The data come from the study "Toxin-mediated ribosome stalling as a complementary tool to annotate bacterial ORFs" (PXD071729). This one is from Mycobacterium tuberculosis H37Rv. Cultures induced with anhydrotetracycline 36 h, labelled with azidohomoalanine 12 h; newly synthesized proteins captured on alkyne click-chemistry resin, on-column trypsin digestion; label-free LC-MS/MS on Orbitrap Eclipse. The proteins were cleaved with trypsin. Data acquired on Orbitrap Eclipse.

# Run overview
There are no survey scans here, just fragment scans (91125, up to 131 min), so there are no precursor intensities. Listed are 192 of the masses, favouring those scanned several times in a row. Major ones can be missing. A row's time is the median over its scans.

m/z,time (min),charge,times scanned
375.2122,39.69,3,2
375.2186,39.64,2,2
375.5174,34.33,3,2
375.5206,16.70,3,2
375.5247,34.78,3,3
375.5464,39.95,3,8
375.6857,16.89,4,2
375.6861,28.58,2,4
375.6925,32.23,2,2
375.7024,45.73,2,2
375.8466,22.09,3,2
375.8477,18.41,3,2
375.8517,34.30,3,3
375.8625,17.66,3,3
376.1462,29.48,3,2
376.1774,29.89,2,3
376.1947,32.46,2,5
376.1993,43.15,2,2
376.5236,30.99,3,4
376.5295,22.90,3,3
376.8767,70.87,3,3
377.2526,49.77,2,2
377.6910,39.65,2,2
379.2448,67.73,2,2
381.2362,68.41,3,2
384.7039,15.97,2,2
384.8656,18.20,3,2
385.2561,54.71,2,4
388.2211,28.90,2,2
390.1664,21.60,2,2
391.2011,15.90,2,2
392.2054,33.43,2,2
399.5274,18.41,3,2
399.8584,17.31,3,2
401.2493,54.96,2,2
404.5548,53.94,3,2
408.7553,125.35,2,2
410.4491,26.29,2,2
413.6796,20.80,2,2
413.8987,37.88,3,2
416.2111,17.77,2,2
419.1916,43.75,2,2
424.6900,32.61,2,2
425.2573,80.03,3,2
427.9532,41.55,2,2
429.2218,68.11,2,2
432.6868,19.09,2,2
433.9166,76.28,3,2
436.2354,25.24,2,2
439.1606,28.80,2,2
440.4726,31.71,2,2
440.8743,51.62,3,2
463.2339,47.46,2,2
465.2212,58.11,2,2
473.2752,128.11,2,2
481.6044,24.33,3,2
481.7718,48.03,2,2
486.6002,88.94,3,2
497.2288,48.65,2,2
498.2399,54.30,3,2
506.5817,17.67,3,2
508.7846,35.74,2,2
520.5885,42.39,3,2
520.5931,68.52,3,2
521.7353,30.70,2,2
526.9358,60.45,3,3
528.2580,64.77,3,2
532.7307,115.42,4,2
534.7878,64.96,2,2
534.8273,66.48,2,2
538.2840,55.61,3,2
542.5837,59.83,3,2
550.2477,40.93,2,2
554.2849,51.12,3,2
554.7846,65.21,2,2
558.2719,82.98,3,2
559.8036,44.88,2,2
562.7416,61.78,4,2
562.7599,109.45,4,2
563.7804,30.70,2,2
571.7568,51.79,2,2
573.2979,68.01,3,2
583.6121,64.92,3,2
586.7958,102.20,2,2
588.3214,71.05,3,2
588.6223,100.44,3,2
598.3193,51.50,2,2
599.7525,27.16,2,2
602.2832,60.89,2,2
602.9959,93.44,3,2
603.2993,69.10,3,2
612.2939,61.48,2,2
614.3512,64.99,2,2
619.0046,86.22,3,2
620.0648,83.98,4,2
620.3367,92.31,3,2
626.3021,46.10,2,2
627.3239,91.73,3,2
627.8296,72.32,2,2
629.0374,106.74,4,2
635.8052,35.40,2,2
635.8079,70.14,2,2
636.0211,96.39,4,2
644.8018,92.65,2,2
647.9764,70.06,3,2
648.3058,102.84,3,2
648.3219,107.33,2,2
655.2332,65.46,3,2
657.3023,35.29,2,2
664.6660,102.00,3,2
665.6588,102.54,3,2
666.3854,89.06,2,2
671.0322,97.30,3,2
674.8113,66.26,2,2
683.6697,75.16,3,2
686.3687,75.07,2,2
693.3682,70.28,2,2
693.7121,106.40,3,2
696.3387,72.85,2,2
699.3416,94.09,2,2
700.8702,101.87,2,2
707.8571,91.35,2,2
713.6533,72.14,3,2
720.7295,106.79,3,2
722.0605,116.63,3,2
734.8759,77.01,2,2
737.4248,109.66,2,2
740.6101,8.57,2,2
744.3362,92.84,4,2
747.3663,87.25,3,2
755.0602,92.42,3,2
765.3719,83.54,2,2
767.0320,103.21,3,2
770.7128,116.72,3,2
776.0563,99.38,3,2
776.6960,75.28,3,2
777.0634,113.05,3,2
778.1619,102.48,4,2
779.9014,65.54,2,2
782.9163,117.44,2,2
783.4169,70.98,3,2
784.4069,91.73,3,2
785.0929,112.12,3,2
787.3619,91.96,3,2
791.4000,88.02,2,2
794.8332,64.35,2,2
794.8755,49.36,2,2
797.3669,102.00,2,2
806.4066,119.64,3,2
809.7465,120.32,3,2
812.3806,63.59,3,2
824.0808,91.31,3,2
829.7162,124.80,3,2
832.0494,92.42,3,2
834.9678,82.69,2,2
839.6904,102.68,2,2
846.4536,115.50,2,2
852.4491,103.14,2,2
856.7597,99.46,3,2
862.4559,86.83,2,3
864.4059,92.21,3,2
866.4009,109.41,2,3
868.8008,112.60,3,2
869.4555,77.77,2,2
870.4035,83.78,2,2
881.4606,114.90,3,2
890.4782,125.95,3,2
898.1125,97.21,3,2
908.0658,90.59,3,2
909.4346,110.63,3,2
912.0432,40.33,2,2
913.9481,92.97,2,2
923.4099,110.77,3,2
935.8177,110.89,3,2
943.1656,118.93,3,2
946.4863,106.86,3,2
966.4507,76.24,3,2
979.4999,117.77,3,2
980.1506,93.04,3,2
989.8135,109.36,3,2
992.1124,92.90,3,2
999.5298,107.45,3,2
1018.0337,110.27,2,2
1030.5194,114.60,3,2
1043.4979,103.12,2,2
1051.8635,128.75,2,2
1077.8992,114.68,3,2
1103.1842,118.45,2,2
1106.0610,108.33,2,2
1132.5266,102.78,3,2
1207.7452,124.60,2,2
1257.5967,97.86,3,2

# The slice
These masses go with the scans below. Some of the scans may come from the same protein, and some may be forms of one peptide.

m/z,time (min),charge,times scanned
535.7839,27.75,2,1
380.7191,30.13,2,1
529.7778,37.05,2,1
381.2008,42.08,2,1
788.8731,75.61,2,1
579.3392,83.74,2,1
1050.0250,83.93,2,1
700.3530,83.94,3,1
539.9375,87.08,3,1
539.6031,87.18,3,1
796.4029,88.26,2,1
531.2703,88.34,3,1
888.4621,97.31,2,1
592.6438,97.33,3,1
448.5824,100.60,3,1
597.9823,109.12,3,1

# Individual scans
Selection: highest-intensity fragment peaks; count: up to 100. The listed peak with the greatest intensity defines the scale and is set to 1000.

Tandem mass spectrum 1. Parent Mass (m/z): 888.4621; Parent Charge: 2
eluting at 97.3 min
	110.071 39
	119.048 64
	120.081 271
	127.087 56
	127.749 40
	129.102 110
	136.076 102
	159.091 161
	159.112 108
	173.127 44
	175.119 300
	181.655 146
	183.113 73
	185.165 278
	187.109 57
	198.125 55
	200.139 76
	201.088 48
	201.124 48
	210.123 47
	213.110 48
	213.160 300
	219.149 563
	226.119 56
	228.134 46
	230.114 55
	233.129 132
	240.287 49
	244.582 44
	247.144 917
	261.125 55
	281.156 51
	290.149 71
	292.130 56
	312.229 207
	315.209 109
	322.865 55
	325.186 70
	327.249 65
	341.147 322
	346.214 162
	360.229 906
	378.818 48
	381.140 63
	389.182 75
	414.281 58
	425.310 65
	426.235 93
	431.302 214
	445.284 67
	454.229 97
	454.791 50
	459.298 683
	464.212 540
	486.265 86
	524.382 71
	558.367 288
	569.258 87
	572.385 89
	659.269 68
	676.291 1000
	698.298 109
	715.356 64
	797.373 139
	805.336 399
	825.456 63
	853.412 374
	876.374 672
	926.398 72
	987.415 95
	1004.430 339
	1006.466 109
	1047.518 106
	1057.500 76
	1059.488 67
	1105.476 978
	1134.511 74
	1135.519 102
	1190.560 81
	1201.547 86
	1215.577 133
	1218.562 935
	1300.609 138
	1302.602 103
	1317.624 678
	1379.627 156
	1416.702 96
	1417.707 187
Match: FVLVVLTQAEPDSSDR
Conf.: 99%
Protein: Conserved protein (Rv3747, O69714)
Peak assignments:
175.119	y1+
290.149	y2+
464.212	y4+
676.291	y6+
805.336	y7+
876.374	y8+
1004.430	y9+
1105.476	y10+
1218.562	y11+
1317.624	y12+
1416.702	y13+
247.144	b2+
360.229	b3+
459.298	b4+
558.367	b5+
659.269	y6-NH3+
1201.547	y11-NH3+
1300.609	y12-NH3+
219.149	a2+
431.302	a4+
185.165	int(VL-CO)
201.088	int(AE)
213.160	int(VL)
230.114	int(TQ)
312.229	int(VLV)
425.310	int(LVVL)
120.081	imm. F

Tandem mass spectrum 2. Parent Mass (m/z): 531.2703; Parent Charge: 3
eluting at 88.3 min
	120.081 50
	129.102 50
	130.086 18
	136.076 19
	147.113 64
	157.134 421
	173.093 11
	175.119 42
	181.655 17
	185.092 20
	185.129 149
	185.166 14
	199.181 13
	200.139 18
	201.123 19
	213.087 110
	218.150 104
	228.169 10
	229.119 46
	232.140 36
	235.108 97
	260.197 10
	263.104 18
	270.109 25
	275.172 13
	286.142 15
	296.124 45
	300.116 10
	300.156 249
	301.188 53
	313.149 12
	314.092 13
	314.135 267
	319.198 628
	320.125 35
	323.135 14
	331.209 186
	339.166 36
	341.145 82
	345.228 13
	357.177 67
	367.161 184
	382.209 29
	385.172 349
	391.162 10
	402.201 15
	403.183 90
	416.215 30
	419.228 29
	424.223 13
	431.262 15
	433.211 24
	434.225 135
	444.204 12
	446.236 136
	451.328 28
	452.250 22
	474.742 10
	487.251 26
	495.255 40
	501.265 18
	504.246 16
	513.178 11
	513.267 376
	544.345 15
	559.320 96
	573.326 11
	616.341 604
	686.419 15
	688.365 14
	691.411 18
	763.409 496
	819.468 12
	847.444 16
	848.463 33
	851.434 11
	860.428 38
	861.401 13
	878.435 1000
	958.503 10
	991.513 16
Match: AAGAELLDYDEVVAR
Conf.: 90%
Protein: Aspartyl/glutamyl-tRNA(Asn/Gln) amidotransferase subunit B (gatB, P9WN61)
Peak assignments:
175.119	y1+
345.228	y3+
573.326	y5+
688.365	y6+
851.434	y7+
513.267	b6+
495.255	b6-H2O+
136.076	imm. Y
Looks chimeric with: ALDFGLDVGR, charge 2, m/z 531.78; its peaks: b2+ 185.129, y2+ 232.140, b3+ 300.156, y3+ 331.209, y4+ 446.236, b5+ 504.246, y5+ 559.320, y6+ 616.341, y7+ 763.409, y8+ 878.435

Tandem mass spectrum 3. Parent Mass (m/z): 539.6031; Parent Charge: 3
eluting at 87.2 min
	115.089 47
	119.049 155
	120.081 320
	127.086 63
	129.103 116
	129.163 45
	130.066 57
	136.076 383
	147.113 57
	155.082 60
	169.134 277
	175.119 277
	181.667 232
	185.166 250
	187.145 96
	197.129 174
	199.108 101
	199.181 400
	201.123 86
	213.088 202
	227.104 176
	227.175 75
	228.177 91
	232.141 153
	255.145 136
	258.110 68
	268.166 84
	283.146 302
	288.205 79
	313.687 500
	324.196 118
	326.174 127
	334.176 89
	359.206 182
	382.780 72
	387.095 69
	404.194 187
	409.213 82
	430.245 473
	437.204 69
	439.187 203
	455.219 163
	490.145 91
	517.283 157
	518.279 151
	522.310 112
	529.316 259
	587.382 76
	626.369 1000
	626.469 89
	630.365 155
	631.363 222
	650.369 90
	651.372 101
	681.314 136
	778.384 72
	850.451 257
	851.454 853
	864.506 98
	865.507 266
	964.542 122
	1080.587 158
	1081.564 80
Match: YFPEPDLEPVAPSR
Conf.: 90%
Protein: Aspartyl/glutamyl-tRNA(Asn/Gln) amidotransferase subunit B (gatB, P9WN61)
Peak assignments:
175.119	y1+
359.206	y3+
430.245	y4+
529.316	y5+
626.369	y6+
313.687	y6++
1080.587	y10+
851.454	y8-NH3+
283.146	a2+
169.134	int(PV-CO)
197.129	int(PV)
199.108	int(PE-CO)
213.088	int(PD)
227.104	int(PE)
268.166	int(PVA)
326.174	int(PDL)
439.187	int(PEPD)
455.219	int(EPDL)
681.314	int(PEPDLE)
120.081	imm. F
136.076	imm. Y

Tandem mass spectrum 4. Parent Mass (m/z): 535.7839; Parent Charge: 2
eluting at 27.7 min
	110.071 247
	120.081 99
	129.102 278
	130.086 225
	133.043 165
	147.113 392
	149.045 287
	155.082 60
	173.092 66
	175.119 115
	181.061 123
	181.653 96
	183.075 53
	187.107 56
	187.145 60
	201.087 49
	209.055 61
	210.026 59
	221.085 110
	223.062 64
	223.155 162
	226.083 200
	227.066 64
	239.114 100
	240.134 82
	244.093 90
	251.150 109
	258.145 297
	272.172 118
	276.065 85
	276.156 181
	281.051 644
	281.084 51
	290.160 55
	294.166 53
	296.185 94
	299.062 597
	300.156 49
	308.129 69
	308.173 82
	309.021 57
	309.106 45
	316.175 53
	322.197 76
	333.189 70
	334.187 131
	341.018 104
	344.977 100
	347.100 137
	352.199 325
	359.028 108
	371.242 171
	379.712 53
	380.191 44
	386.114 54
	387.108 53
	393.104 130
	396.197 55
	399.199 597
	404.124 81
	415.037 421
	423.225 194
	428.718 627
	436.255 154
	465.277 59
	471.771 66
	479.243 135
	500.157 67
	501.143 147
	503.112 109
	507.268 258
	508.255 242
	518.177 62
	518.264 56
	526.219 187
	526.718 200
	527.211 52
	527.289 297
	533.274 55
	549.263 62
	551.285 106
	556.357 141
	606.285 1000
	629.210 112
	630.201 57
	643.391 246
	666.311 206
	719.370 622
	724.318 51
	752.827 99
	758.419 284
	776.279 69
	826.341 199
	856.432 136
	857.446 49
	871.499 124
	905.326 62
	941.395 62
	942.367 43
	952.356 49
Match: LTHIGSETGR
Conf.: 99%
Protein: Aspartyl/glutamyl-tRNA(Asn/Gln) amidotransferase subunit B (gatB, P9WN61)
Peak assignments:
175.119	y1+
333.189	y3+
549.263	y5+
606.285	y6+
719.370	y7+
856.432	y8+
428.718	y8++
479.243	y9++
352.199	b3+
334.187	b3-H2O+
187.145	a2+
240.134	int(IGS-H2O)
258.145	int(IGS)
308.173	int(HIG)
110.071	imm. H
Looks chimeric with: QNC(cam)DQFEK, charge 2, m/z 534.72; its peaks: y1+ 147.113, y2+ 276.156, y3+ 423.225, y4+ 551.285, y5+ 666.311, y6+ 826.341

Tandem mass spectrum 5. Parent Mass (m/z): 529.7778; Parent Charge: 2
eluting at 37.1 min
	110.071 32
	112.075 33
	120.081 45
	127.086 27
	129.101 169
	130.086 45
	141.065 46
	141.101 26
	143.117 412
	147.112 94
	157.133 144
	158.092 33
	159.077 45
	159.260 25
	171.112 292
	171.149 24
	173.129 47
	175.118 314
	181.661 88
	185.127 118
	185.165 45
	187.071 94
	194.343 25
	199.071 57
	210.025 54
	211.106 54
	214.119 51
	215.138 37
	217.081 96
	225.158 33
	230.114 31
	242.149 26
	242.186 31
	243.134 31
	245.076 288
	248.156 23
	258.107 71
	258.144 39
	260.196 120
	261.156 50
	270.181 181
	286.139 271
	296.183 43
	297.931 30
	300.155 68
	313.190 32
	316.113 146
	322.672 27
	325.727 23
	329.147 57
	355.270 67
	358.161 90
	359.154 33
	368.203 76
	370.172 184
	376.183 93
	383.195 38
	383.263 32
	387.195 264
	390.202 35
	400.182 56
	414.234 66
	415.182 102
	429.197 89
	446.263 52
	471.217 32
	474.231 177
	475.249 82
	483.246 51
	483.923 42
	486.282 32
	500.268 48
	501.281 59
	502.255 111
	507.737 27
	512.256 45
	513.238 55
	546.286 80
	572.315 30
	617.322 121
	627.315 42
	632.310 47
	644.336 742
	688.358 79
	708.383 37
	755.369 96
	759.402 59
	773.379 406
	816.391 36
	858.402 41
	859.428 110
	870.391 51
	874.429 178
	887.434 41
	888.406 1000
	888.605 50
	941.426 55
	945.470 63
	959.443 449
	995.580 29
Match: LADAAAAVDNK
Conf.: 90%
Protein: Conserved protein (Rv3747, O69714)
Peak assignments:
147.112	y1+
261.156	y2+
376.183	y3+
475.249	y4+
546.286	y5+
617.322	y6+
688.358	y7+
759.402	y8+
874.429	y9+
945.470	y10+
185.127	b2+
300.155	b3+
129.101	y1-H2O+
130.086	y1-NH3+
359.154	y3-NH3+
429.197	y9-NH3++
157.133	a2+

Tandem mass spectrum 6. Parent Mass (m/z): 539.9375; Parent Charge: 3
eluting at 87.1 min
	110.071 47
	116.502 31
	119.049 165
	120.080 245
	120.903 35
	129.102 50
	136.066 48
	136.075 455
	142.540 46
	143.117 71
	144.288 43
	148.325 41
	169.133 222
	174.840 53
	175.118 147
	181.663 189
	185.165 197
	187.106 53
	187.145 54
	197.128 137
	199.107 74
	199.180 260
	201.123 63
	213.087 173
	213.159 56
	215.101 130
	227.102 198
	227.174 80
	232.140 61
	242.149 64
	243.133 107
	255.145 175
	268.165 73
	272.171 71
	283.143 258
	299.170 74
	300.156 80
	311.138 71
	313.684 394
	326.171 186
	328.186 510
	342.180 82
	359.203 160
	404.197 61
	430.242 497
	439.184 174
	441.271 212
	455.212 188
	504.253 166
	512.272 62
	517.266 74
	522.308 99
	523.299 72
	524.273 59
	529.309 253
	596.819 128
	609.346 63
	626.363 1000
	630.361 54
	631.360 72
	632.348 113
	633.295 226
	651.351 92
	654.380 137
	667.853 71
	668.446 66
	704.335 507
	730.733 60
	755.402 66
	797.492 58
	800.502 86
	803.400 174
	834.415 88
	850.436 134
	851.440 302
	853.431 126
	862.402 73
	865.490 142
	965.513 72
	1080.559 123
Match: YFPEPDLEPVAPSR as its M+1 isotope
Conf.: 98%
Protein: Aspartyl/glutamyl-tRNA(Asn/Gln) amidotransferase subunit B (gatB, P9WN61)
Peak assignments:
175.118	y1+
359.203	y3+
430.242	y4+
529.309	y5+
626.363	y6+
313.684	y6++
755.402	y7+
1080.559	y10+
311.138	b2+
862.402	b7+
342.180	y3-NH3+
965.513	y9-H2O+
283.143	a2+
268.165	int(PVA)
326.171	int(PDL)
439.184	int(PEPD)
455.212	int(EPDL)
120.080	imm. F
136.075	imm. Y

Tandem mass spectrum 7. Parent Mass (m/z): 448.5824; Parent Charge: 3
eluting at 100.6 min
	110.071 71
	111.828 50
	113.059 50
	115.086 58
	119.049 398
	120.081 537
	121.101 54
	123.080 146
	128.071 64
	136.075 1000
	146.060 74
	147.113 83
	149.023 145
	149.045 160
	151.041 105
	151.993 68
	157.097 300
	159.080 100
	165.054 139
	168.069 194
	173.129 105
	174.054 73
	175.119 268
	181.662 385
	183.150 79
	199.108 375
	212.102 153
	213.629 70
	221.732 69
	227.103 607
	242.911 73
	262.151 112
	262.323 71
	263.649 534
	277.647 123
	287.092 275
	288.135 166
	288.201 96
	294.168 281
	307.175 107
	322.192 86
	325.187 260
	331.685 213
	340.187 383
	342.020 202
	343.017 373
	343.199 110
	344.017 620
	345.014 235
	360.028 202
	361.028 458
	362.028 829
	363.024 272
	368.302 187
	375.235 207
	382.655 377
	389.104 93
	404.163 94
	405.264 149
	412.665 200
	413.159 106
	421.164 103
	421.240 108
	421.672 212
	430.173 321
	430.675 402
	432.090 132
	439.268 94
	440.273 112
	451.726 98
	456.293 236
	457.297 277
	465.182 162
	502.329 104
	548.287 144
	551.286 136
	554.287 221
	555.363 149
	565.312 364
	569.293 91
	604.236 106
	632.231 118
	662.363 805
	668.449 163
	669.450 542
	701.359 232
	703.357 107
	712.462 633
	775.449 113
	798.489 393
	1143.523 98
Match: QTIPELPW(kyn)LSR
Conf.: 40%
Alternative assignments: none of these, 60%
Protein: Aspartyl/glutamyl-tRNA(Asn/Gln) amidotransferase subunit B (gatB, P9WN61), if the peptide is right
Peak assignments:
175.119	y1+
262.151	y2+
375.235	y3+
565.312	y4+
662.363	y5+
331.685	y5++
775.449	y6+
343.199	b3+
569.293	b5+
548.287	y4-NH3+
212.102	b2-H2O+
325.187	b3-H2O+
551.286	b5-H2O+

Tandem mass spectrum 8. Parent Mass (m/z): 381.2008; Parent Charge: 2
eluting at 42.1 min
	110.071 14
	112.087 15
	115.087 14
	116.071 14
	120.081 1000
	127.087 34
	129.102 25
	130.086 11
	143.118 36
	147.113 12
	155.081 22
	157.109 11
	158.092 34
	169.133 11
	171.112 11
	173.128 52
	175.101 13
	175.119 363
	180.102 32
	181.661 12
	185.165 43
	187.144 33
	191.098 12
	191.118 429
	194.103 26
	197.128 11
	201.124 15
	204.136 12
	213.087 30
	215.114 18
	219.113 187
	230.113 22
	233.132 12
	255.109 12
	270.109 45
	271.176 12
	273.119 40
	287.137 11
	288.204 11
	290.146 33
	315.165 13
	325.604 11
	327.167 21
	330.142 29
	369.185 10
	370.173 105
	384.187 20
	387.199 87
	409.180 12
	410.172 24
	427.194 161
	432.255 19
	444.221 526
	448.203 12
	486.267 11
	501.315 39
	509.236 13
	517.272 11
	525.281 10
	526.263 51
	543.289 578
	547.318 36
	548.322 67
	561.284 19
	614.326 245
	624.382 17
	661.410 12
Match: FAVGPDR
Conf.: 99%
Protein: Conserved protein (Rv3747, O69714)
Peak assignments:
175.119	y1+
290.146	y2+
387.199	y3+
444.221	y4+
543.289	y5+
614.326	y6+
219.113	b2+
157.109	y1-H2O+
158.092	y1-NH3+
273.119	y2-NH3+
369.185	y3-H2O+
370.173	y3-NH3+
427.194	y4-NH3+
525.281	y5-H2O+
526.263	y5-NH3+
191.118	a2+
127.087	int(GP-CO)
143.118	int(AV-CO)
155.081	int(GP)
171.112	int(AV)
213.087	int(PD)
270.109	int(GPD)
112.087	imm. R-NH3
120.081	imm. F

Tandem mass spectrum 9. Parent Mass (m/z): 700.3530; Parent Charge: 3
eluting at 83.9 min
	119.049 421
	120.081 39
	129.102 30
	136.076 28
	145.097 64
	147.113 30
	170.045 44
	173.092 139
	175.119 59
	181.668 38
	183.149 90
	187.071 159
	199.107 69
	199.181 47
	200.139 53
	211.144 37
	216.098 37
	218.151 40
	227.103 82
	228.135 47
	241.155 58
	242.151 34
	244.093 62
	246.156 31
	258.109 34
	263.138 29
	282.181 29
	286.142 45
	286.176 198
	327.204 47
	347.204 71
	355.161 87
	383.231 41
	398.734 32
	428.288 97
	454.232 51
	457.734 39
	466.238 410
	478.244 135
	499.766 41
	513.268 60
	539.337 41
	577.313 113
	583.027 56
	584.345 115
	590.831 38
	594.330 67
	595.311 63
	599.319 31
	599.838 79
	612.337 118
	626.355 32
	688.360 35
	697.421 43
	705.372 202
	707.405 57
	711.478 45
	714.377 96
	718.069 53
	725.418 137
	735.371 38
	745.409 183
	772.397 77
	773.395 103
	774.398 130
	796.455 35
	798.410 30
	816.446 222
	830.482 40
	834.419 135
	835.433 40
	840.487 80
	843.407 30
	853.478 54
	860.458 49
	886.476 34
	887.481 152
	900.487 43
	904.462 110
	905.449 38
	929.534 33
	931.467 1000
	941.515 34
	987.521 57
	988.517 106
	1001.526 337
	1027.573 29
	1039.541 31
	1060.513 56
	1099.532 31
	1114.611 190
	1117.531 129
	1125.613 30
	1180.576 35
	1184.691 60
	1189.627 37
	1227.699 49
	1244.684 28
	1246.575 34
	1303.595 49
Match: QVVEGVLAGEGEPEQVMTAR
Conf.: 99%
Protein: Aspartyl/glutamyl-tRNA(Asn/Gln) amidotransferase subunit B (gatB, P9WN61)
Peak assignments:
175.119	y1+
246.156	y2+
347.204	y3+
478.244	y4+
577.313	y5+
705.372	y6+
834.419	y7+
931.467	y8+
466.238	y8++
1060.513	y9+
1117.531	y10+
1246.575	y11+
1303.595	y12+
228.135	b2+
327.204	b3+
513.268	b5+
612.337	b6+
725.418	b7+
796.455	b8+
853.478	b9+
1039.541	b11+
594.330	b6-H2O+
595.311	b6-NH3+
707.405	b7-H2O+
200.139	a2+
697.421	a7+
242.151	int(LAG)
244.093	int(GEG)
258.109	int(AGE)
286.142	int(VEG)
355.161	int(PEQ)
454.232	int(PEQV)
Looks chimeric with: TALLNAAGEVELAK, charge 2, m/z 700.39; its peaks: y1+ 147.113, b2+ 173.092, y2+ 218.151, b3+ 286.176, b6+ 584.345, y7+ 745.409, y8+ 816.446, y9+ 887.481, y10+ 1001.526, y11+ 1114.611, y12+ 1227.699

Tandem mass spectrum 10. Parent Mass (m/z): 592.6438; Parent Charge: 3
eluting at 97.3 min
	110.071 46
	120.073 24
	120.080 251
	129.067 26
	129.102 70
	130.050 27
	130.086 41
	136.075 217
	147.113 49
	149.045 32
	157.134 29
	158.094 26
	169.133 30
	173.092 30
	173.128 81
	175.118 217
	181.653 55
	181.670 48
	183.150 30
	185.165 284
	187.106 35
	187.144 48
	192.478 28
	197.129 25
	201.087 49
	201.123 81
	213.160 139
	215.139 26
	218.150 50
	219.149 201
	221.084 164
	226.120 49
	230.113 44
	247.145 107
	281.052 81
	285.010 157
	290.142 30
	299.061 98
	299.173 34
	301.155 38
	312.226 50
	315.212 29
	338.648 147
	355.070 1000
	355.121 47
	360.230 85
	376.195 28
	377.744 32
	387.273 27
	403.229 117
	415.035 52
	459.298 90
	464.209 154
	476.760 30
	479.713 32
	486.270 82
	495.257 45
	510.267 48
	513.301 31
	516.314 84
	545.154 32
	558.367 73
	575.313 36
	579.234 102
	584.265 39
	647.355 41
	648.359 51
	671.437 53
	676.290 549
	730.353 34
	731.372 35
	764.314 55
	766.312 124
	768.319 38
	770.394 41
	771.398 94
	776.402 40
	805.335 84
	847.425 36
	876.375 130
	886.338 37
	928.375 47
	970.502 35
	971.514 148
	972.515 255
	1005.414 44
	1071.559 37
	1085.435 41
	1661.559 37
The same neutral mass as scan 1, at another charge and at about the same time. Recurring here: that scan's b4+, b5+, y1+, y2+, y4+, y6+, y7+ and y8+.
Match: FVLVVLTQAEPDSSDR
Conf.: 99%
Protein: Conserved protein (Rv3747, O69714)
Peak assignments:
175.118	y1+
290.142	y2+
464.209	y4+
579.234	y5+
676.290	y6+
338.648	y6++
805.335	y7+
876.375	y8+
247.145	b2+
360.230	b3+
459.298	b4+
558.367	b5+
671.437	b6+
158.094	y1-NH3+
219.149	a2+
312.226	int(VLV)
120.080	imm. F

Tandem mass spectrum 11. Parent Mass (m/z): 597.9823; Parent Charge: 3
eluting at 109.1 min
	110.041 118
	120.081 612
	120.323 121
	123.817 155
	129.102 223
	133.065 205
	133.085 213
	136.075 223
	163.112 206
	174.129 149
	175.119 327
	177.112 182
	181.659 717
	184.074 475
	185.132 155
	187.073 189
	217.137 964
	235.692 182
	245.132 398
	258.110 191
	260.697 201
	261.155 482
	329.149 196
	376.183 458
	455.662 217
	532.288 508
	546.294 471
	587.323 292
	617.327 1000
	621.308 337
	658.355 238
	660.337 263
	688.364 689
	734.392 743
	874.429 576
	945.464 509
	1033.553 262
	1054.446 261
Against scan 5, this peptide measures about 733.38 Da heavier. The peaks in common include that scan's y2+, y3+, y5+, y6+, y7+, y9+ and y10+.
Match: MILTGAFLADAAAAVDNK
Conf.: 99%
Protein: Conserved protein (Rv3747, O69714)
Peak assignments:
261.155	y2+
376.183	y3+
546.294	y5+
617.327	y6+
688.364	y7+
874.429	y9+
945.464	y10+
245.132	b2+
587.323	b6+
734.392	b7+
129.102	y1-H2O+
217.137	a2+
187.073	int(AD)
258.110	int(ADA)
120.081	imm. F

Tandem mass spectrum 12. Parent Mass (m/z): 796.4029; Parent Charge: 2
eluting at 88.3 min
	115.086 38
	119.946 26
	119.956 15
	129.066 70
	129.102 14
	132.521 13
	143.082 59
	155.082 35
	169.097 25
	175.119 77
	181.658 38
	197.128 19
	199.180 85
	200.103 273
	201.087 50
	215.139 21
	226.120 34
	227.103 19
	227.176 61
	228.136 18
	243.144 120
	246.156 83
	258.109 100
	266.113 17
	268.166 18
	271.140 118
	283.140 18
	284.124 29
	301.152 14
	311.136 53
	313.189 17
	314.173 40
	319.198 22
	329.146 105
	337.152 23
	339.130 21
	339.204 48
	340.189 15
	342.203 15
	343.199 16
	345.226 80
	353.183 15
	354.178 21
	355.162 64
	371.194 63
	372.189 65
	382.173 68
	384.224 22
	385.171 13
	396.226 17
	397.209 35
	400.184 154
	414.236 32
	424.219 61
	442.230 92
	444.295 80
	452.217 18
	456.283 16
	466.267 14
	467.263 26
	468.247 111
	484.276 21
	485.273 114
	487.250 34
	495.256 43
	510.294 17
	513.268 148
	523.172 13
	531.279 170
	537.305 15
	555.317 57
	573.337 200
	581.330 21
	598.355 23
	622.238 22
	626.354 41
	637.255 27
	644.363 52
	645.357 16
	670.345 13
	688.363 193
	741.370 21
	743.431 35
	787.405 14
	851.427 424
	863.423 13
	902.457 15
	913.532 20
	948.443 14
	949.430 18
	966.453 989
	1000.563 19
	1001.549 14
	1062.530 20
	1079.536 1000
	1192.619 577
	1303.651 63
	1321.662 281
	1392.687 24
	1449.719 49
The same neutral mass as scan 2, in a different charge state and at about the same time. Recurring here: that scan's b6+, y1+, y3+, y5+, y6+ and y7+.
Match: AAGAELLDYDEVVAR
Conf.: 99%
Protein: Aspartyl/glutamyl-tRNA(Asn/Gln) amidotransferase subunit B (gatB, P9WN61)
Peak assignments:
175.119	y1+
246.156	y2+
345.226	y3+
444.295	y4+
573.337	y5+
688.363	y6+
851.427	y7+
966.453	y8+
1079.536	y9+
1192.619	y10+
1321.662	y11+
1392.687	y12+
1449.719	y13+
143.082	b2+
200.103	b3+
271.140	b4+
400.184	b5+
513.268	b6+
626.354	b7+
670.345	y6-H2O+
948.443	y8-H2O+
949.430	y8-NH3+
1303.651	y11-H2O+
382.173	b5-H2O+
495.256	b6-H2O+
115.086	a2+
243.144	a4+
372.189	a5+
485.273	a6+
598.355	a7+
787.405	prec-H2O++
129.066	int(AG)
199.180	int(LL-CO)
201.087	int(AE)
227.176	int(LL)
258.109	int(GAE)
314.173	int(AEL)
329.146	int(AGAE)
342.203	int(LLD)
371.194	int(GAEL)

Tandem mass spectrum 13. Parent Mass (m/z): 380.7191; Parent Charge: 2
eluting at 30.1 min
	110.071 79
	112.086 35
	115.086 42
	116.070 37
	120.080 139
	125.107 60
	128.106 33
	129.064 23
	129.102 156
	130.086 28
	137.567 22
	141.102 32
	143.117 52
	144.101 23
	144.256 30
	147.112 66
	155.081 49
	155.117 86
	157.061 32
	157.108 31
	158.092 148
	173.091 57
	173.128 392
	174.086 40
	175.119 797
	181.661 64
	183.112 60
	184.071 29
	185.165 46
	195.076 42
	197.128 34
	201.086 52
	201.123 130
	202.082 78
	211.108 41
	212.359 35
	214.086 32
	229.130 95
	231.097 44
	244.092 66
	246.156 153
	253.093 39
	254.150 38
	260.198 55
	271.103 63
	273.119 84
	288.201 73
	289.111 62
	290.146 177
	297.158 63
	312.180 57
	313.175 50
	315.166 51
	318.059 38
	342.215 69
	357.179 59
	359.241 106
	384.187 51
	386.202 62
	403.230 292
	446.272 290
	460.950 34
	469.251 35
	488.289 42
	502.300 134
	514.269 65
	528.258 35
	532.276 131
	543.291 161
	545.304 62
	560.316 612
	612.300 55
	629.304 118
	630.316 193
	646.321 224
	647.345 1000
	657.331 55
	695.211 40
Match: LSNSLAR
Conf.: 99%
Protein: Aspartyl/glutamyl-tRNA(Asn/Gln) amidotransferase subunit B (gatB, P9WN61)
Peak assignments:
175.119	y1+
246.156	y2+
359.241	y3+
446.272	y4+
560.316	y5+
647.345	y6+
201.123	b2+
315.166	b3+
157.108	y1-H2O+
158.092	y1-NH3+
229.130	y2-NH3+
342.215	y3-NH3+
543.291	y5-NH3+
630.316	y6-NH3+
183.112	b2-H2O+
297.158	b3-H2O+
384.187	b4-H2O+
173.128	a2+
174.086	int(SN-CO)
184.071	int(SN-H2O)
202.082	int(SN)
386.202	int(NSLA)
112.086	imm. R-NH3

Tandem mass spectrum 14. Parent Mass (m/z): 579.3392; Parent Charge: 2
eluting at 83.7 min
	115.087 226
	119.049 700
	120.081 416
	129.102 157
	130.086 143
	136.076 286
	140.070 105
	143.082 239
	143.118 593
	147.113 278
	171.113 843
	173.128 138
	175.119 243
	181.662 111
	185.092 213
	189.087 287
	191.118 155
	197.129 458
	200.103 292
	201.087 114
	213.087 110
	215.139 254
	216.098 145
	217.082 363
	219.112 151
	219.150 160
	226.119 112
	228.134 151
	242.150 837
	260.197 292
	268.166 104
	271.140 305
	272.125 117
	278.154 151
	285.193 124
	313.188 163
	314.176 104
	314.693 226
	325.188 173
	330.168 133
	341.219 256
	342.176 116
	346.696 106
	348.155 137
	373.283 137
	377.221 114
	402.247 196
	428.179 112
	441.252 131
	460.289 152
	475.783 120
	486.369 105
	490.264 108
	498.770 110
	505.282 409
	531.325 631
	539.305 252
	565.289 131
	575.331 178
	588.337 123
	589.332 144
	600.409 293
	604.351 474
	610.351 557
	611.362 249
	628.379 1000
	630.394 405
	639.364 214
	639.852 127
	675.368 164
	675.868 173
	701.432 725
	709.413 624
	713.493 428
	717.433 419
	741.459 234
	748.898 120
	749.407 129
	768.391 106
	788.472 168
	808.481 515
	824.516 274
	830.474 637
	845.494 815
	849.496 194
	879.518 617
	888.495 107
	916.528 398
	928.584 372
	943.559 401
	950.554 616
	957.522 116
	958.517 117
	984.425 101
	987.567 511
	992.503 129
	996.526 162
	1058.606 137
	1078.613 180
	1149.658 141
Match: VAAAGAIVGAVMK
Conf.: 99%
Protein: Aspartyl/glutamyl-tRNA(Asn/Gln) amidotransferase subunit B (gatB, P9WN61)
Peak assignments:
147.113	y1+
278.154	y2+
377.221	y3+
505.282	y5+
604.351	y6+
717.433	y7+
788.472	y8+
845.494	y9+
916.528	y10+
987.567	y11+
1058.606	y12+
171.113	b2+
242.150	b3+
313.188	b4+
129.102	y1-H2O+
130.086	y1-NH3+
143.118	a2+
285.193	a4+
200.103	int(AAG)
228.134	int(VGA)
271.140	int(AAAG)
341.219	int(GAIV)
Looks chimeric with: AAVFAEAQAAVVAHGVAR, charge 3, m/z 579.99; its peaks: b2+ 143.082, y1+ 175.119, y4+ 402.247, y5+ 539.305, y7+ 709.413, y8+ 808.481, y9+ 879.518, y10+ 950.554, y11+ 1078.613, y12+ 1149.658

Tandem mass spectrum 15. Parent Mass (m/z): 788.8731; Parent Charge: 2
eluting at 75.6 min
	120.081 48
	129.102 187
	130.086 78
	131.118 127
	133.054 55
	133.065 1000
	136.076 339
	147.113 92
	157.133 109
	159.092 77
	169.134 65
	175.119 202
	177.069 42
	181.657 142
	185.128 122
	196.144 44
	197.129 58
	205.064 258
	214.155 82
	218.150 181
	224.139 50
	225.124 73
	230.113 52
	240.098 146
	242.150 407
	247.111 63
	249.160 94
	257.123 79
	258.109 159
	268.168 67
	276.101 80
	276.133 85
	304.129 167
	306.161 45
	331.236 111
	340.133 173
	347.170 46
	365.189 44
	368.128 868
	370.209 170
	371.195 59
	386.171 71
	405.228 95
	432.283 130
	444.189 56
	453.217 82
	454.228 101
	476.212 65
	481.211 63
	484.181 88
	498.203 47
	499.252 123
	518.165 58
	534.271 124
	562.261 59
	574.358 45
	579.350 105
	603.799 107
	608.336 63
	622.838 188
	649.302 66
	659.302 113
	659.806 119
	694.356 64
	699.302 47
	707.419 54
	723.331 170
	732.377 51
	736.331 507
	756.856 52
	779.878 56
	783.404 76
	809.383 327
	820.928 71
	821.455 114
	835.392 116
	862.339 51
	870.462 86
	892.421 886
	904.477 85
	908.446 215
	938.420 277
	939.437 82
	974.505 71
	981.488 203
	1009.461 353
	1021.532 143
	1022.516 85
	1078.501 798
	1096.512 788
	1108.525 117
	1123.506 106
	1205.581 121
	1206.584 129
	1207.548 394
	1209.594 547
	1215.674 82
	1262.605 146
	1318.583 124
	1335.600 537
Match: IQQEWGVSDEVMR
Conf.: 99%
Protein: Aspartyl/glutamyl-tRNA(Asn/Gln) amidotransferase subunit B (gatB, P9WN61)
Peak assignments:
175.119	y1+
306.161	y2+
405.228	y3+
534.271	y4+
649.302	y5+
736.331	y6+
835.392	y7+
892.421	y8+
1078.501	y9+
1207.548	y10+
1335.600	y11+
242.150	b2+
370.209	b3+
499.252	b4+
1318.583	y11-NH3+
659.302	y11-H2O++
723.331	y12-H2O++
224.139	b2-H2O+
225.124	b2-NH3+
214.155	a2+
779.878	prec-H2O++
386.171	int(QQE)
444.189	int(QEW)
159.092	imm. W
659.806	y11-H2O++ isotope
Looks chimeric with: M(ox)GYIDC(cam)NQFTLAK, charge 2, m/z 788.86; its peaks: y1+ 147.113, b2+ 205.064, y2+ 218.150, y3+ 331.236, b3+ 368.128, y4+ 432.283, b4+ 481.211, y5+ 579.350, y7+ 821.455, y8+ 981.488, y9+ 1096.512, y10+ 1209.594

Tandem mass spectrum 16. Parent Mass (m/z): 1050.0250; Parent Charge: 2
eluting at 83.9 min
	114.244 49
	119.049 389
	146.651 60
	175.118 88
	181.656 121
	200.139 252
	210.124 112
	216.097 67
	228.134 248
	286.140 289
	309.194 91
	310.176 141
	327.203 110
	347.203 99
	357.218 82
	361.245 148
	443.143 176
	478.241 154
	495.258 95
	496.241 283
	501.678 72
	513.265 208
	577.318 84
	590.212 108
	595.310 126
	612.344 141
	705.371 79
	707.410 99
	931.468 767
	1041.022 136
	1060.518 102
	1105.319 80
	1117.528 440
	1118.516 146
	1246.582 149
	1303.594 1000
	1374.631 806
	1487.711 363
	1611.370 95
The same neutral mass as scan 9, at another charge and at about the same time. Shared peaks include scan 9's y4+, y5+, y6+, y8+, y9+, y10+, y11+ and y12+.
Match: QVVEGVLAGEGEPEQVMTAR
Conf.: 99%
Protein: Aspartyl/glutamyl-tRNA(Asn/Gln) amidotransferase subunit B (gatB, P9WN61)
Peak assignments:
175.118	y1+
347.203	y3+
478.241	y4+
577.318	y5+
705.371	y6+
931.468	y8+
1060.518	y9+
1117.528	y10+
1246.582	y11+
1303.594	y12+
1374.631	y13+
1487.711	y14+
228.134	b2+
327.203	b3+
513.265	b5+
612.344	b6+
210.124	b2-H2O+
309.194	b3-H2O+
310.176	b3-NH3+
495.258	b5-H2O+
496.241	b5-NH3+
595.310	b6-NH3+
707.410	b7-H2O+
200.139	a2+
1041.022	prec-H2O++
286.140	int(VEG)

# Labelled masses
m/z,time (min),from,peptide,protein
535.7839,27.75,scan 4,LTHIGSETGR,gatB
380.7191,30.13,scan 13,LSNSLAR,gatB
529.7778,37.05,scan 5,LADAAAAVDNK,Conserved protein (O69714)
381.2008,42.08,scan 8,FAVGPDR,Conserved protein (O69714)
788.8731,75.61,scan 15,IQQEWGVSDEVMR,gatB
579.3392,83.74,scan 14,VAAAGAIVGAVMK,gatB
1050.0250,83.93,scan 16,QVVEGVLAGEGEPEQVMTAR,gatB
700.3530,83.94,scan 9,QVVEGVLAGEGEPEQVMTAR,gatB
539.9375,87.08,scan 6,YFPEPDLEPVAPSR as its M+1 isotope,gatB
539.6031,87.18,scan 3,YFPEPDLEPVAPSR,gatB
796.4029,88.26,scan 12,AAGAELLDYDEVVAR,gatB
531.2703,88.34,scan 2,AAGAELLDYDEVVAR,gatB
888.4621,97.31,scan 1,FVLVVLTQAEPDSSDR,Conserved protein (O69714)
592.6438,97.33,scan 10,FVLVVLTQAEPDSSDR,Conserved protein (O69714)
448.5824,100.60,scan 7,QTIPELPW(kyn)LSR (only a guess),"gatB, if the peptide is right"
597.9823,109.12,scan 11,MILTGAFLADAAAAVDNK,Conserved protein (O69714)

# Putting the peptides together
- Scans 1, 5, 8, 10 and 11: 4 peptides of Conserved protein (Rv3747, O69714). These scans cover residues 1-18, 29-35 and 39-54 of its 127 residues.
- Scans 2, 3, 4, 6, 9, 12, 13, 14, 15 and 16: 7 peptides of Aspartyl/glutamyl-tRNA(Asn/Gln) amidotransferase subunit B (gatB, P9WN61). These scans cover residues 10-24, 153-162, 304-317, 338-350, 415-441 and 475-487 of its 509 residues. Scan 7 may belong here too.